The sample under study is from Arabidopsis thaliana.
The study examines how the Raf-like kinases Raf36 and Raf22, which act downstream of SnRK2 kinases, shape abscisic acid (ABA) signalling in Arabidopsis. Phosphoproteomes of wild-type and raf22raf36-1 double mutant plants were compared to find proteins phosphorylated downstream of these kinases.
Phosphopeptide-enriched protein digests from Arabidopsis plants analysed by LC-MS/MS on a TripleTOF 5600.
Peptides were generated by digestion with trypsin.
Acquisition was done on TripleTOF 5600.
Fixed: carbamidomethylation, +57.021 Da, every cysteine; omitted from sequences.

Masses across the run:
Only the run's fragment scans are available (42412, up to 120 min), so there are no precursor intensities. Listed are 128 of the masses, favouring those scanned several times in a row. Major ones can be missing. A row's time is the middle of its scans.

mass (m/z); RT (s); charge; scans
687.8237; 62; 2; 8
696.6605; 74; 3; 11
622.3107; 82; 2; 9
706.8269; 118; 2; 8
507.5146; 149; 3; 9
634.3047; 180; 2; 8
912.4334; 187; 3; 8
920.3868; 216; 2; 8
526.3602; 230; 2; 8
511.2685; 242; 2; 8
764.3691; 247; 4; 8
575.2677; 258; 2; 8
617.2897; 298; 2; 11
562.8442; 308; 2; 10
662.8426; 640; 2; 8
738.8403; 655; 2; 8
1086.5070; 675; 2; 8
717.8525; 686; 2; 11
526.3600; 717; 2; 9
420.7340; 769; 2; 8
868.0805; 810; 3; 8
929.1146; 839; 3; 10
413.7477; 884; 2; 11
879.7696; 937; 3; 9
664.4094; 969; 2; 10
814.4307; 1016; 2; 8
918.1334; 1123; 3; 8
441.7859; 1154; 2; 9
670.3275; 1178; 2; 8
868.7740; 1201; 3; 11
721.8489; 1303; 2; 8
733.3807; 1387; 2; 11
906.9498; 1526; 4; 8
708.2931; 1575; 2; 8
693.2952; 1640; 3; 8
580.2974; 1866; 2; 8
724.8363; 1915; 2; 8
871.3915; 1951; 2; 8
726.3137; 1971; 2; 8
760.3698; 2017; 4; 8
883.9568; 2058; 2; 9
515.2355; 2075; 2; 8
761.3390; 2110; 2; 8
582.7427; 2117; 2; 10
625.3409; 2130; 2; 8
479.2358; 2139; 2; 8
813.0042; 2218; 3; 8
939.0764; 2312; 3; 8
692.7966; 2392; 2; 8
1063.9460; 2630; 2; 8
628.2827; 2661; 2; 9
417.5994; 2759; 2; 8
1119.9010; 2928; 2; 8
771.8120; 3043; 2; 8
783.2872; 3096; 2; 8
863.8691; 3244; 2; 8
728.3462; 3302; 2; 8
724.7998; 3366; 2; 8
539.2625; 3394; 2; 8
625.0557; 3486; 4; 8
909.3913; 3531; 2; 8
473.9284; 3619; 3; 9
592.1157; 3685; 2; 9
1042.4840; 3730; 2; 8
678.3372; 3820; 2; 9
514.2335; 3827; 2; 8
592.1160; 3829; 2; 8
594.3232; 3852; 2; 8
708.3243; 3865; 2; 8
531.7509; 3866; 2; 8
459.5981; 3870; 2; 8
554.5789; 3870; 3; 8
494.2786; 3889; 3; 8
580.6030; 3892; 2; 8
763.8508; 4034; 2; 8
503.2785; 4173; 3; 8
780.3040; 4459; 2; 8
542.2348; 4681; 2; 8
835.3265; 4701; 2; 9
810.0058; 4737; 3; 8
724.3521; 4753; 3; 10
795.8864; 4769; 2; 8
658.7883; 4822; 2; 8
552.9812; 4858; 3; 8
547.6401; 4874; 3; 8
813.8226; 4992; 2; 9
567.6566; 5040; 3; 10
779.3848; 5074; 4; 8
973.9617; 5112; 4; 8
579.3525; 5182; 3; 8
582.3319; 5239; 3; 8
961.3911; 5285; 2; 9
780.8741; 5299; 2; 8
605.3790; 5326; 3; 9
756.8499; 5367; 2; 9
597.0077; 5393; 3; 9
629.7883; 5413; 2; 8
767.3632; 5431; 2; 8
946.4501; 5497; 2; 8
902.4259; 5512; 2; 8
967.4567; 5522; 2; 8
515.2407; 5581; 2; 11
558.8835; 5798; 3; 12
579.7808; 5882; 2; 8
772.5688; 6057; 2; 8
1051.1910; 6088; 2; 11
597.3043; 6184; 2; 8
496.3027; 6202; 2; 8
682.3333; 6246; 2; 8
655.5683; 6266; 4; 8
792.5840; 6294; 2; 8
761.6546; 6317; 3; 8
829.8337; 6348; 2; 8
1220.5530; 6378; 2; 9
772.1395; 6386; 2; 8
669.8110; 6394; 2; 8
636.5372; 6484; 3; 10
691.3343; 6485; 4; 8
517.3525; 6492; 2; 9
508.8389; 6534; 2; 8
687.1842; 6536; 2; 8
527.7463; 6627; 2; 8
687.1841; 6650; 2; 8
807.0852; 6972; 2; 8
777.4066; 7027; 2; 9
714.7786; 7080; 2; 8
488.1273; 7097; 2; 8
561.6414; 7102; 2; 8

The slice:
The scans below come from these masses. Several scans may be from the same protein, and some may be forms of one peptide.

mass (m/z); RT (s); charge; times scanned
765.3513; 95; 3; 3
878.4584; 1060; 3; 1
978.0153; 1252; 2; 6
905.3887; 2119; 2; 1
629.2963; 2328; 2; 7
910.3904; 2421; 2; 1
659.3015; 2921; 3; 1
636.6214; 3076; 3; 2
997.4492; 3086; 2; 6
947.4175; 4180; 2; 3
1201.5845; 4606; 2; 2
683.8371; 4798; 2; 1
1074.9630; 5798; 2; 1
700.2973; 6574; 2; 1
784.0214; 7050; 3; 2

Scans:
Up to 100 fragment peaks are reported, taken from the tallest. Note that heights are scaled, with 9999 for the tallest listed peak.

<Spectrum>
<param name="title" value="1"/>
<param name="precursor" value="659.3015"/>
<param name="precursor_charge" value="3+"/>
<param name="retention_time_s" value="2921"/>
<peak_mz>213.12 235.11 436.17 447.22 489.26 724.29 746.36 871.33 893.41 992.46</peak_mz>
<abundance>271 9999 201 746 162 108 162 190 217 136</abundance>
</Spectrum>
Assignment: no peptide assigned

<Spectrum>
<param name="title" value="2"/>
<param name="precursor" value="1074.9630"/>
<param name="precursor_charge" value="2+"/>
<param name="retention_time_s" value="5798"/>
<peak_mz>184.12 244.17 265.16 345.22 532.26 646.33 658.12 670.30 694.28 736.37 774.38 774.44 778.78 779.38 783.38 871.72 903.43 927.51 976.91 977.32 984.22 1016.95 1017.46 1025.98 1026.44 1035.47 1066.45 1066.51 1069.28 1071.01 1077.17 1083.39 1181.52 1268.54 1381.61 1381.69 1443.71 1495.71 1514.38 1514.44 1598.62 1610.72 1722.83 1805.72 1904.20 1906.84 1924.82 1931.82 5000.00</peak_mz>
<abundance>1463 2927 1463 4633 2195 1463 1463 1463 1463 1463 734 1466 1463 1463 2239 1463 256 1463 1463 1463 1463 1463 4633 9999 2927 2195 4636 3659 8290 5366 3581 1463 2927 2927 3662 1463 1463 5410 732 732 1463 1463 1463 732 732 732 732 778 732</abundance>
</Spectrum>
Assignment: CVS(+79.97)LNNLSDYEQTAETPK
Chance of being right: 99%
Source protein: hypothetical protein (At1g74840, A0A7G2E617)
Assigned peaks: y2 = 244.17; y3 = 345.22; y6 = 646.33; y7 = 774.38; y8 = 903.43; y9 = 1066.51; y10 = 1181.52; y11 = 1268.54; y12 = 1381.61; y13 = 1495.71; y15 = 1722.83; b9 = 1083.39; b6-H3PO4 = 670.30; b7-H3PO4 = 783.38; p-H3PO4++ = 1025.98; p-NH3++ = 1066.45

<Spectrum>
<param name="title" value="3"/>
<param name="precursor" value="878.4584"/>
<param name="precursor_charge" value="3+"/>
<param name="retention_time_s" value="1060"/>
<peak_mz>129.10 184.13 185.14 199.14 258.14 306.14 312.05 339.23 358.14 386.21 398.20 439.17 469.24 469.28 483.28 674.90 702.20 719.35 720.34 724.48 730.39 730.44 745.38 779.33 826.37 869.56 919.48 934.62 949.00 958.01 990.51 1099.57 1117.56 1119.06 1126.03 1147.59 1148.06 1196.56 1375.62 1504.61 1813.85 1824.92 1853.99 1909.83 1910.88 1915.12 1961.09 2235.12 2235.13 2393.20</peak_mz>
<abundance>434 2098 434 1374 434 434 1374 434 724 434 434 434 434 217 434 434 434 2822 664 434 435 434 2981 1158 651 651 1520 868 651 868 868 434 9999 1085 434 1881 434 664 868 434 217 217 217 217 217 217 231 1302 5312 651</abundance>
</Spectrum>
Assignment: LKPVGTKPIPETSGS(+79.97)AATVPESSTAK
Chance of being right: 70%
Also possible: LKPVGTKPIPETS(+79.97)GSAATVPESSTAK (prob. 10%); LKPVGTKPIPET(+79.97)SGSAATVPESSTAK (prob. 5%)
Too few site-determining ions to place the modification firmly.
Source protein: GLABROUS1 enhancer-binding protein-like (GEBPL, Q9SB42)
Assigned peaks for the first candidate: y7 = 719.35; y9 = 919.48; y10 = 990.51; y19 = 1909.83; y23++ = 1148.06; y24++ = 1196.56; b3 = 339.23; b7 = 724.48; b9 = 934.62; b13++ = 674.90; b19++ = 958.01; y1-H2O = 129.10; y15-H3PO4 = 1375.62; y24-H3PO4++ = 1147.59; b19-H2O++ = 949.00; int(VGT) = 258.14

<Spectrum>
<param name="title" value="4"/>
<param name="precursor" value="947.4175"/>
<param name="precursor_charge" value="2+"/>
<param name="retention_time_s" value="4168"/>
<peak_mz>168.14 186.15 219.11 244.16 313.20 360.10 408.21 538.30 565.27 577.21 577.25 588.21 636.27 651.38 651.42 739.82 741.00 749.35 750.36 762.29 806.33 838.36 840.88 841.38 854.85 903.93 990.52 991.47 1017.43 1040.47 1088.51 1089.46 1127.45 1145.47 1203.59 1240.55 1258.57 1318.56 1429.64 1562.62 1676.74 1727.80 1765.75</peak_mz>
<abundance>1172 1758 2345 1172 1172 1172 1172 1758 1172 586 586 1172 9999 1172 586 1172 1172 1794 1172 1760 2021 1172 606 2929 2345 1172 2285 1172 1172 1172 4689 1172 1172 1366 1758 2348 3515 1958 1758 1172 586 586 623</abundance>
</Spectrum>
Assignment: AFLDEDDPNQLPQS(+79.97)PK
Chance of being right: 99%
Source protein: At2g30530/T6B20.12 (MADA4, O04342)
Assigned peaks: y2 = 244.16; y5 = 636.27; y6 = 749.35; y8 = 991.47; y9 = 1088.51; y11 = 1318.56; y13 = 1562.62; y14++ = 838.36; b2 = 219.11; b7 = 806.33; b9 = 1017.43; b10 = 1145.47; b11 = 1258.57; y3-H3PO4 = 313.20; y5-H3PO4 = 538.30; y6-H3PO4 = 651.38; y9-H3PO4 = 990.52; y12-H2O = 1429.64; b10-H2O = 1127.45; b11-H2O = 1240.55; int(DED) = 360.10; y6 iso1 = 750.36

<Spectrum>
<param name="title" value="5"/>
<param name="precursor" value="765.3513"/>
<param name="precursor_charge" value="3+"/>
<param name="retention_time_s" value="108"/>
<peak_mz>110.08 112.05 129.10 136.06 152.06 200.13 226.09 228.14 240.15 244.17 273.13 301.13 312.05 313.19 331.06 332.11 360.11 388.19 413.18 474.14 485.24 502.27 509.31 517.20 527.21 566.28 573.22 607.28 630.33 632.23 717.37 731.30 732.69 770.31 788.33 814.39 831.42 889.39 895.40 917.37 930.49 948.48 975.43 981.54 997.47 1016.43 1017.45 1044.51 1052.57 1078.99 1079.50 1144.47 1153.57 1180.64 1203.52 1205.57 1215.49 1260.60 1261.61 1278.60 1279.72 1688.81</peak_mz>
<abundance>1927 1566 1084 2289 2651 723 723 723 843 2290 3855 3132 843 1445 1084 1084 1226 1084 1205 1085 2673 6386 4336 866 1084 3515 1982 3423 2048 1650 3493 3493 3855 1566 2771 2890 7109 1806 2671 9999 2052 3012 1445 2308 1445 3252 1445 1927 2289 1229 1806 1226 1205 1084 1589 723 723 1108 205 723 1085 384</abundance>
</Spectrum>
Assignment: HYSEDVGEVQASQEKPVS(+79.97)PK
Chance of being right: 99%
Source protein: COP1-interacting protein 7 (CIP7, O80386)
Assigned peaks: y2 = 244.17; y5 = 607.28; y9 = 1079.50; y11 = 1278.60; y16++ = 889.39; y18++ = 997.47; y19++ = 1078.99; b2 = 301.13; b4 = 517.20; b5 = 632.23; b6 = 731.30; b7 = 788.33; b8 = 917.37; b9 = 1016.43; b10 = 1144.47; b11 = 1215.49; y1-H2O = 129.10; y3-H3PO4 = 313.19; y5-H3PO4 = 509.31; y6-H2O = 717.37; y8-NH3 = 975.43; y9-H3PO4 = 981.54; y10-H3PO4 = 1052.57; y11-H3PO4 = 1180.64; y11-H2O = 1260.60; y11-NH3 = 1261.61; y12-H3PO4 = 1279.72; y18-H3PO4++ = 948.48; b7-H2O = 770.31; b18-NH3++ = 1017.45; a1 = 110.08; a2 = 273.13; p-H3PO4+++ = 732.69; int(SED) = 332.11

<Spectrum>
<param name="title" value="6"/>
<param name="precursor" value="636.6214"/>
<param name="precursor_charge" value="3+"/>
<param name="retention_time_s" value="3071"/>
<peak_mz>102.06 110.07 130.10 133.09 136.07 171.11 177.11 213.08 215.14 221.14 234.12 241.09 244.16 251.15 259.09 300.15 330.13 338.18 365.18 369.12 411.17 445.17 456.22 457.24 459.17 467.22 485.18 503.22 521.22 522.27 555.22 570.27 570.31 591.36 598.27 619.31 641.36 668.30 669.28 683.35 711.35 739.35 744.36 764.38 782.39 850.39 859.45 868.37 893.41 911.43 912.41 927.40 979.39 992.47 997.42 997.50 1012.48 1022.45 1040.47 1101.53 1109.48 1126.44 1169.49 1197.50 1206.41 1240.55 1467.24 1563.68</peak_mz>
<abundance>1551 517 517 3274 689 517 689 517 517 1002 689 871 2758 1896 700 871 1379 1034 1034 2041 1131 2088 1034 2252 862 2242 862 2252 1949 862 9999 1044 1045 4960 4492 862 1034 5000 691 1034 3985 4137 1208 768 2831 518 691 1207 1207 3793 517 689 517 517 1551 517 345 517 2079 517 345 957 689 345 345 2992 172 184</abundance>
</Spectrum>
Assignment: LHSEMIAEEEAIGSS(+79.97)PK
Chance of being right: 95%
Source protein: SH3 domain-containing protein 1 (SH3P1, Q9C865)
Assigned peaks: y2 = 244.16; y3 = 411.17; y5 = 555.22; y6 = 668.30; y7 = 739.35; y8 = 868.37; y9 = 997.42; y10 = 1126.44; y11 = 1197.50; b2 = 251.15; b3 = 338.18; b4 = 467.22; b4++ = 234.12; b5 = 598.27; b6 = 711.35; b7 = 782.39; b8 = 911.43; b8++ = 456.22; b9 = 1040.47; b10 = 1169.49; b11 = 1240.55; y4-NH3++ = 241.09; y5-H3PO4 = 457.24; y6-H3PO4 = 570.31; y7-H3PO4 = 641.36; y8-H2O = 850.39; y9-H2O = 979.39; b7-H2O = 764.38; b8-H2O = 893.41; b9-H2O = 1022.45; a5 = 570.27; a6 = 683.35; a9 = 1012.48; int(IG) = 171.11; int(EE) = 259.09; int(AEE) = 330.13; int(AEEE) = 459.17; int(HSEM) = 485.18; imm. E = 102.06; imm. H = 110.07

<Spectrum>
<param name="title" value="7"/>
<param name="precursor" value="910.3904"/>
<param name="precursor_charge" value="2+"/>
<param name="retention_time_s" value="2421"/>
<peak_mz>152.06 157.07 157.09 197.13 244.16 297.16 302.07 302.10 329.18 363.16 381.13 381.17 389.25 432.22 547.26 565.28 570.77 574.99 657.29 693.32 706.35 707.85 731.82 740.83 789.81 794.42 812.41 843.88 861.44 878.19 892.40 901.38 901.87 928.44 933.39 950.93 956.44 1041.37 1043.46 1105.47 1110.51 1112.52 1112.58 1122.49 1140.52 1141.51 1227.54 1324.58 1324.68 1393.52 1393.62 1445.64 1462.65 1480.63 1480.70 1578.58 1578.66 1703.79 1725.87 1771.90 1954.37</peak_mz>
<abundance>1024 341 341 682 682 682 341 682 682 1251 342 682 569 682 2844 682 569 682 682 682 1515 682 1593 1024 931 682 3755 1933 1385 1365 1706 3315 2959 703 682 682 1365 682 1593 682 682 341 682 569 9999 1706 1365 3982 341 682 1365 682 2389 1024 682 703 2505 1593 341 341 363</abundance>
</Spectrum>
Assignment: QISS(+79.97)PSPSSYSDDTLR
Chance of being right: 99%
Source protein: DGCR14-like protein (F17A17.13, Q9S7V6)
Assigned peaks: y3 = 389.25; y6 = 706.35; y8 = 956.44; y9 = 1043.46; y10 = 1140.52; y10++ = 570.77; y11 = 1227.54; y12 = 1324.58; y14 = 1578.66; y14++ = 789.81; b3 = 329.18; y10-H2O = 1122.49; y13-H3PO4 = 1393.62; y14-H3PO4 = 1480.63; y14-H3PO4++ = 740.83; b9-H2O = 933.39; p-H2O++ = 901.38; p-NH3++ = 901.87

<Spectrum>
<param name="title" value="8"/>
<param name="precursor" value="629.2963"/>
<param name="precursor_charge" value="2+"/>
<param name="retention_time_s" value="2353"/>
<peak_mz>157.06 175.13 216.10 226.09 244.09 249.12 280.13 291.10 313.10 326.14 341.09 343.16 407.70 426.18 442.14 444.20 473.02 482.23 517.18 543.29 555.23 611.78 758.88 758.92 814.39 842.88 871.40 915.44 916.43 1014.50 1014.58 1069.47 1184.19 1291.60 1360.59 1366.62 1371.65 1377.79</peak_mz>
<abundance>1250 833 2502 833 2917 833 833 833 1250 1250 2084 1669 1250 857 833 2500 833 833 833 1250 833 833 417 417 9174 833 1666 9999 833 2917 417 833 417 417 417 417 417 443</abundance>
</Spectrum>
Assignment: NEVTPY(+79.97)LVSR
Chance of being right: 90%
Source protein: Serine/threonine-protein kinase PRP4 homolog (PRP4KA, Q8RWN3)
Assigned peaks: y6 = 814.39; y6++ = 407.70; y7 = 915.44; y8 = 1014.50; b2 = 244.09; b3 = 343.16; b2-H2O = 226.09; b3-NH3 = 326.14; a2 = 216.10; int(PY(+79.97)-CO) = 313.10; int(PY(+79.97)) = 341.09; int(TPY(+79.97)) = 442.14; int(TPY(+79.97)L) = 555.23; y7 iso1 = 916.43

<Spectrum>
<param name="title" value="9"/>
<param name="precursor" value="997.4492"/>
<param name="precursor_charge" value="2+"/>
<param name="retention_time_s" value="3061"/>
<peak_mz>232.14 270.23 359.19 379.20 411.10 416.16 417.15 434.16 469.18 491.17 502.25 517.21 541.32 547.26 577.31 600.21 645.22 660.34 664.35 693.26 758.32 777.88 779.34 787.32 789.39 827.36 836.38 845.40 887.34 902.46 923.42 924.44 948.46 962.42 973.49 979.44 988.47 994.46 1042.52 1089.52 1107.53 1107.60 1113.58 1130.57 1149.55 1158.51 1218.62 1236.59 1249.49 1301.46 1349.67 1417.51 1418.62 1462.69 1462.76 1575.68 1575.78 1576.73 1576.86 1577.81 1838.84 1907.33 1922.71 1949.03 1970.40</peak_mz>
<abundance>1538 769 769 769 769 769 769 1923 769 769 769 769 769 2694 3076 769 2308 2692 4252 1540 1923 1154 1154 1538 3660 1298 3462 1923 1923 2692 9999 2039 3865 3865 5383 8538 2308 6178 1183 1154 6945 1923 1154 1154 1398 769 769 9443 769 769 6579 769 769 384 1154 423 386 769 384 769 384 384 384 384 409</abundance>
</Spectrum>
Assignment: S(+79.97)YSNLLELASGDSPTFGR
Chance of being right: 90%
Also possible: SYS(+79.97)NLLELASGDSPTFGR (prob. 10%)
Too few site-determining ions to place the modification firmly.
Source protein: Alpha,alpha-trehalose-phosphate synthase [UDP-forming] 6 (TPS6, Q94AH8)
Assigned peaks for the first candidate: y2 = 232.14; y3 = 379.20; y5 = 577.31; y6 = 664.35; y7 = 779.34; y8 = 836.38; y9 = 923.42; y10 = 994.46; y11 = 1107.53; y12 = 1236.59; y13 = 1349.67; y14 = 1462.76; b5 = 645.22; b6 = 758.32; b7 = 887.34; b10 = 1158.51; y11-H2O = 1089.52; y12-H2O = 1218.62; b4-H3PO4 = 434.16; b5-H3PO4 = 547.26; b6-H3PO4 = 660.34; b7-H3PO4 = 789.39; b8-H3PO4 = 902.46; b9-H3PO4 = 973.49; p-H3PO4++ = 948.46; p-H2O++ = 988.47; y9 iso1 = 924.44

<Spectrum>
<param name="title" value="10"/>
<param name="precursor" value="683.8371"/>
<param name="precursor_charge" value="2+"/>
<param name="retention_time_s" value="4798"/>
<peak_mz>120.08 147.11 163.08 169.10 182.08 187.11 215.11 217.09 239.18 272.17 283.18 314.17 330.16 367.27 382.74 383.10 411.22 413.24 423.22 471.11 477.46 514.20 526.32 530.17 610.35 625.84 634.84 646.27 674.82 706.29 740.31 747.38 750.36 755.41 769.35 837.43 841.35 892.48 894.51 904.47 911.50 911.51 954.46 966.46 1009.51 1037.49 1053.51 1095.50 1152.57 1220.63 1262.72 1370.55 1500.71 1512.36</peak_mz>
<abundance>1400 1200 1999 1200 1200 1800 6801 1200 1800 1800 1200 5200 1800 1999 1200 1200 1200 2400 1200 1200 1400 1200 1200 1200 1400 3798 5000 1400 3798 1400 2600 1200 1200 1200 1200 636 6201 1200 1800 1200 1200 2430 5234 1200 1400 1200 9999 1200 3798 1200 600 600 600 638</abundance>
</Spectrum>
Assignment: DVVVLTDDSFEK
Chance of being right: 99%
Source protein: Protein disulfide-isomerase like 2-1 (PDIL2-1, O22263)
Assigned peaks: y1 = 147.11; y3 = 423.22; y6 = 740.31; y7 = 841.35; y8 = 954.46; y9 = 1053.51; y10 = 1152.57; b2 = 215.11; b3 = 314.17; b4 = 413.24; b5 = 526.32; a2 = 187.11; p-H2O++ = 674.82; int(TD) = 217.09; int(LTD) = 330.16

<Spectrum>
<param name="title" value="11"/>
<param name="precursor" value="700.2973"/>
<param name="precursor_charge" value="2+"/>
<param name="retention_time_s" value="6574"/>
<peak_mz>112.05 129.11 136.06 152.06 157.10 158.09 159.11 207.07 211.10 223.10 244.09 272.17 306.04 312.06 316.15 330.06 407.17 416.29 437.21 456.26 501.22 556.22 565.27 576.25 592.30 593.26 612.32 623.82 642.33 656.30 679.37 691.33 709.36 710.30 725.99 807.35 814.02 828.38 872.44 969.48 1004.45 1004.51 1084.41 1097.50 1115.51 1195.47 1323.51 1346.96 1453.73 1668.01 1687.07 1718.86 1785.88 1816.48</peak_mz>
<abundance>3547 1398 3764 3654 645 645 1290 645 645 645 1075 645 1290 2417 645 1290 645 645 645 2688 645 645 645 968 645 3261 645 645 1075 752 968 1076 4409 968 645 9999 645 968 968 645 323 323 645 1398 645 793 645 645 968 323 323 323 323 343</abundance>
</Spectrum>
Assignment: SVENYPSS(+79.97)PSPR
Chance of being right: 80%
Also possible: SVENYPS(+79.97)SPSPR (prob. 15%)
Too few site-determining ions to place the modification firmly.
Source protein: MLO-like protein 2 (MLO2, Q9SXB6)
Assigned peaks for the first candidate: y2 = 272.17; y4 = 456.26; y6 = 710.30; y7 = 807.35; y9 = 1084.41; b3 = 316.15; b5 = 593.26; y1-NH3 = 158.09; y6-H3PO4 = 612.32; y7-H3PO4 = 709.36; y8-H3PO4 = 872.44; y10-H3PO4 = 1115.51; y10-H2O = 1195.47; b5-NH3 = 576.25; a2 = 159.11; a5 = 565.27; int(EN) = 244.09

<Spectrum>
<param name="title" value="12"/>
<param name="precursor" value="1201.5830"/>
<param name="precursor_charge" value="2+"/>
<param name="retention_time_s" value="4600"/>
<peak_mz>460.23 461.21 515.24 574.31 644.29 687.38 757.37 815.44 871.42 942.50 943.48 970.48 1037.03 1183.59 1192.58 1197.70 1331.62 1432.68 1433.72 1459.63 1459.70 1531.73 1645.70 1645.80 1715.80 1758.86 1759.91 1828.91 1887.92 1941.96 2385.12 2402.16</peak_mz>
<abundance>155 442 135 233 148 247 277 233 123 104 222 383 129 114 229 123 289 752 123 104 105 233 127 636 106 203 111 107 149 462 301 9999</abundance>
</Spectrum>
Assignment: DTLGQEINVTCEVQQLLGNN(+0.98)R
Chance of being right: 55%
Also possible: DTLGQEINVTCEVQQLLGN(+0.98)NR (prob. 40%)
Too few site-determining ions to place the modification firmly.
Source protein: ATP synthase subunit beta, chloroplastic (atpB, P19366)
Assigned peaks for the first candidate: y4 = 461.21; y5 = 574.31; y6 = 687.38; y7 = 815.44; y8 = 943.48; y11 = 1331.62; y12 = 1432.68; y13 = 1531.73; y14 = 1645.80; y15 = 1758.86; y16 = 1887.92; b5 = 515.24; b6 = 644.29; b7 = 757.37; b8 = 871.42; b9 = 970.48; b13 = 1459.70; b15 = 1715.80; b16 = 1828.91; b17 = 1941.96; a9 = 942.50; p-H2O++ = 1192.58; p = 2402.16

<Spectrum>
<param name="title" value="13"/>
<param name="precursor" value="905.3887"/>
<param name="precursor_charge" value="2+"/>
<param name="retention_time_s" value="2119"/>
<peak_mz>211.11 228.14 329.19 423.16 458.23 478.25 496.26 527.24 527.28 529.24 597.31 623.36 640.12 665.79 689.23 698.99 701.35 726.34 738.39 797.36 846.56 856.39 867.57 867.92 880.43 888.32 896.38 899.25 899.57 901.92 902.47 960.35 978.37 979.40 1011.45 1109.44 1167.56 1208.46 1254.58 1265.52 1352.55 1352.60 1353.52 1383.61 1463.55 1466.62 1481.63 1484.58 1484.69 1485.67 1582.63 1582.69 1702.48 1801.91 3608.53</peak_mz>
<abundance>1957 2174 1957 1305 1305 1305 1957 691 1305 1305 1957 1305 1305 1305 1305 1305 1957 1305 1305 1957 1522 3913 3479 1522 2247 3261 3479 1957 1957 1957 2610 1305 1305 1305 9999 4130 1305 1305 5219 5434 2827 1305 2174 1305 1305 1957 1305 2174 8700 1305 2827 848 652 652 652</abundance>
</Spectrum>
Assignment: VQTESGVMT(+79.97)AETGTYR
Chance of being right: 99%
Source protein: Serine/threonine-protein kinase STY17 (STY17, Q8RWL6)
Assigned peaks: y4 = 496.26; y5 = 597.31; y6 = 726.34; y7 = 797.36; y8 = 978.37; y9 = 1109.44; y10 = 1208.46; y11 = 1265.52; y12 = 1352.55; y13 = 1481.63; y14 = 1582.63; b2 = 228.14; b3 = 329.19; b4 = 458.23; b7 = 701.35; y4-H2O = 478.25; y8-H3PO4 = 880.43; y8-H2O = 960.35; y9-H3PO4 = 1011.45; y11-H3PO4 = 1167.56; y12-H3PO4 = 1254.58; y13-H3PO4 = 1383.61; y13-H2O = 1463.55; y14-H3PO4 = 1484.69; b2-NH3 = 211.11; b5-H2O = 527.24; b13-H2O = 1353.52; p-H3PO4++ = 856.39; p-H2O++ = 896.38

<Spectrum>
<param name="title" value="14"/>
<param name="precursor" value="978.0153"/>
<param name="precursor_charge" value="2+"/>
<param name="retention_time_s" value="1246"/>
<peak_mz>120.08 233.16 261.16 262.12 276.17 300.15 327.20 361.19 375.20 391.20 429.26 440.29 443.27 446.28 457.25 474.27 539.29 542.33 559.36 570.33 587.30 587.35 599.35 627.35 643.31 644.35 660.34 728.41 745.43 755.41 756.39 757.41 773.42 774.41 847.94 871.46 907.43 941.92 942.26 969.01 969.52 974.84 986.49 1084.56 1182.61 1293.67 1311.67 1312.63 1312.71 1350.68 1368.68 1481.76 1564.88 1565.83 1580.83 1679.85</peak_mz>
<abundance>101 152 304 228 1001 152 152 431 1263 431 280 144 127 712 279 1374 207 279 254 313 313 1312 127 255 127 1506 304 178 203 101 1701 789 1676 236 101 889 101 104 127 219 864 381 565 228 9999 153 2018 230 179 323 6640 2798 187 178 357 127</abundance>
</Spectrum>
Assignment: IFNVLGEPVDNLGPVDTR
Chance of being right: 99%
Source protein: ATP synthase subunit beta, chloroplastic (atpB, P19366)
Assigned peaks: y2 = 276.17; y3 = 391.20; y5 = 587.30; y6 = 644.35; y7 = 757.41; y8 = 871.46; y9 = 986.49; y11 = 1182.61; y14 = 1481.76; y15 = 1580.83; y16++ = 847.94; b2 = 261.16; b3 = 375.20; b4 = 474.27; b5 = 587.35; b7 = 773.42; b9 = 969.52; b10 = 1084.56; b12 = 1311.67; b13 = 1368.68; b15 = 1564.88; b16 = 1679.85; b4-NH3 = 457.25; b5-NH3 = 570.33; b6-NH3 = 627.35; b7-H2O = 755.41; b7-NH3 = 756.39; b12-H2O = 1293.67; b13-H2O = 1350.68; a2 = 233.16; a4 = 446.28; a5 = 559.36; a7 = 745.43; p-H2O++ = 969.01; int(FN) = 262.12; int(LGE) = 300.15; int(NVL) = 327.20; int(FNV) = 361.19; int(PVDNL) = 539.29; imm. F = 120.08; b7 iso1 = 774.41

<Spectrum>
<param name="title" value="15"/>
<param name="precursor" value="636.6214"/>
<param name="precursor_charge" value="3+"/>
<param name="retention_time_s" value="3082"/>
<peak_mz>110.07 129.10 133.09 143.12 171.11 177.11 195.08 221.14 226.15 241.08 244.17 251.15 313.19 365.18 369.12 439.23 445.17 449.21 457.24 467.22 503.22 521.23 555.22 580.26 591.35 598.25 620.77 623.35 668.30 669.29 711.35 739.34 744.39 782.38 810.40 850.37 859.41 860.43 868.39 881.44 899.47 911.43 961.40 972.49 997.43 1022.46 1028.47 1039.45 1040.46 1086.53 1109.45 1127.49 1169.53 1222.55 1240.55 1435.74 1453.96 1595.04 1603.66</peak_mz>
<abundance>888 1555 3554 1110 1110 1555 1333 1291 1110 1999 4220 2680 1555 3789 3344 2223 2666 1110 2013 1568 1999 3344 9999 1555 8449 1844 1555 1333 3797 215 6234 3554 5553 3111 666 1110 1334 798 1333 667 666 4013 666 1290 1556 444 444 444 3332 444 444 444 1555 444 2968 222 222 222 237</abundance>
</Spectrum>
The same precursor as scan 6 and at about the same time. Recurring here: scan 6's b9, b11, y2, y5, y6, y7, y8 and y9.
Assignment: LHSEMIAEEEAIGSS(+79.97)PK
Chance of being right: 95%
Source protein: SH3 domain-containing protein 1 (SH3P1, Q9C865)
Assigned peaks: y2 = 244.17; y5 = 555.22; y6 = 668.30; y7 = 739.34; y8 = 868.39; y9 = 997.43; b2 = 251.15; b4 = 467.22; b5 = 598.25; b6 = 711.35; b7 = 782.38; b8 = 911.43; b9 = 1040.46; b10 = 1169.53; b11 = 1240.55; b11++ = 620.77; y1-H2O = 129.10; y2-H2O = 226.15; y3-H3PO4 = 313.19; y4-NH3++ = 241.08; y5-H3PO4 = 457.24; y8-H2O = 850.37; y9-H3PO4 = 899.47; y10-H3PO4 = 1028.47; y10-NH3 = 1109.45; b4-H2O = 449.21; b5-H2O = 580.26; b9-H2O = 1022.46; b11-H2O = 1222.55; a4 = 439.23; int(IG-CO) = 143.12; int(IG) = 171.11; imm. H = 110.07; y6 iso1 = 669.29

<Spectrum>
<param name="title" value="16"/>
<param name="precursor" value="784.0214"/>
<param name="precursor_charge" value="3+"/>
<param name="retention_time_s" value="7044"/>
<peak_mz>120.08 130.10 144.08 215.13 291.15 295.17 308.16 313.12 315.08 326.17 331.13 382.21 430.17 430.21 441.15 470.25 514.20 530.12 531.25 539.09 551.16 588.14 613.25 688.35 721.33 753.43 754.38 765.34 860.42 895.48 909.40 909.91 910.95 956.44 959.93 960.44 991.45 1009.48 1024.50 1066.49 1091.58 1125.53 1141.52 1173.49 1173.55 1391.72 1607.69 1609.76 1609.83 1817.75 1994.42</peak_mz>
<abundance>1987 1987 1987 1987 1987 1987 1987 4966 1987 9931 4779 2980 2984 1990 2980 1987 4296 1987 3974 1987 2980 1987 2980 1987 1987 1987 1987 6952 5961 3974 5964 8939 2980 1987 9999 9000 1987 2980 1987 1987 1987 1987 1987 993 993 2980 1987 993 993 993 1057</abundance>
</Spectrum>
Assignment: DTNVTPDDDVSGIRS(+79.97)PSAFFK as its M+2 isotope
Chance of being right: 55%
Also possible: DTNVTPDDDVSGIRSPS(+79.97)AFFK as its M+2 isotope (prob. 30%); DTNVTPDDDVS(+79.97)GIRSPSAFFK as its M+2 isotope (prob. 5%)
Too few site-determining ions to place the modification firmly.
Source protein: Varicose-related protein (VCR, Q9LTT9)
Assigned peaks for the first candidate: y12++ = 688.35; y16 = 1817.75; y16++ = 909.40; y17++ = 959.93; y18++ = 1009.48; y19++ = 1066.49; b3 = 331.13; b4 = 430.21; b5 = 531.25; y5-H2O++ = 291.15; y10-H3PO4 = 1091.58; y14-H3PO4++ = 754.38; y16-H3PO4++ = 860.42; y17-H3PO4++ = 910.95; y18-H3PO4++ = 960.44; b3-H2O = 313.12; b5-NH3 = 514.20; b17-H2O++ = 909.91

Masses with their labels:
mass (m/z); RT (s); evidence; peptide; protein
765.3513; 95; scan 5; HYSEDVGEVQASQEKPVS(+79.97)PK; CIP7
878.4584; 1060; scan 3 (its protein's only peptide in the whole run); LKPVGTKPIPETSGS(+79.97)AATVPESSTAK (site uncertain); GEBPL (rests on one peptide)
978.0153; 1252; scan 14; IFNVLGEPVDNLGPVDTR; atpB
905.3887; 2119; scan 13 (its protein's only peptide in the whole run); VQTESGVMT(+79.97)AETGTYR; STY17 (rests on one peptide)
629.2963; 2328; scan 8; NEVTPY(+79.97)LVSR; PRP4KA
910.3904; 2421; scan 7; QISS(+79.97)PSPSSYSDDTLR; F17A17.13
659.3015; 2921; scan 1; unassigned; -
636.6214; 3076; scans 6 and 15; LHSEMIAEEEAIGSS(+79.97)PK; SH3P1
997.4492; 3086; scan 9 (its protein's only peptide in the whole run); S(+79.97)YSNLLELASGDSPTFGR (site uncertain); TPS6 (rests on one peptide)
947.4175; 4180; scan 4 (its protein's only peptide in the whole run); AFLDEDDPNQLPQS(+79.97)PK; MADA4 (rests on one peptide)
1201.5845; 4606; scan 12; DTLGQEINVTCEVQQLLGNN(+0.98)R (site uncertain); atpB
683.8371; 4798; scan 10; DVVVLTDDSFEK; PDIL2-1
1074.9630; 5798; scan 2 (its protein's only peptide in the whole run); CVS(+79.97)LNNLSDYEQTAETPK; hypothetical protein (A0A7G2E617) (rests on one peptide)
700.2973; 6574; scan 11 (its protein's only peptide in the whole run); SVENYPSS(+79.97)PSPR (site uncertain); MLO2 (rests on one peptide)
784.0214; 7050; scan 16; DTNVTPDDDVSGIRS(+79.97)PSAFFK as its M+2 isotope (site uncertain); VCR

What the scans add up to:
- Scans 12 and 14: 2 peptides of ATP synthase subunit beta, chloroplastic (atpB, P19366). These scans cover residues 53-73 and 110-127 of its 498 residues.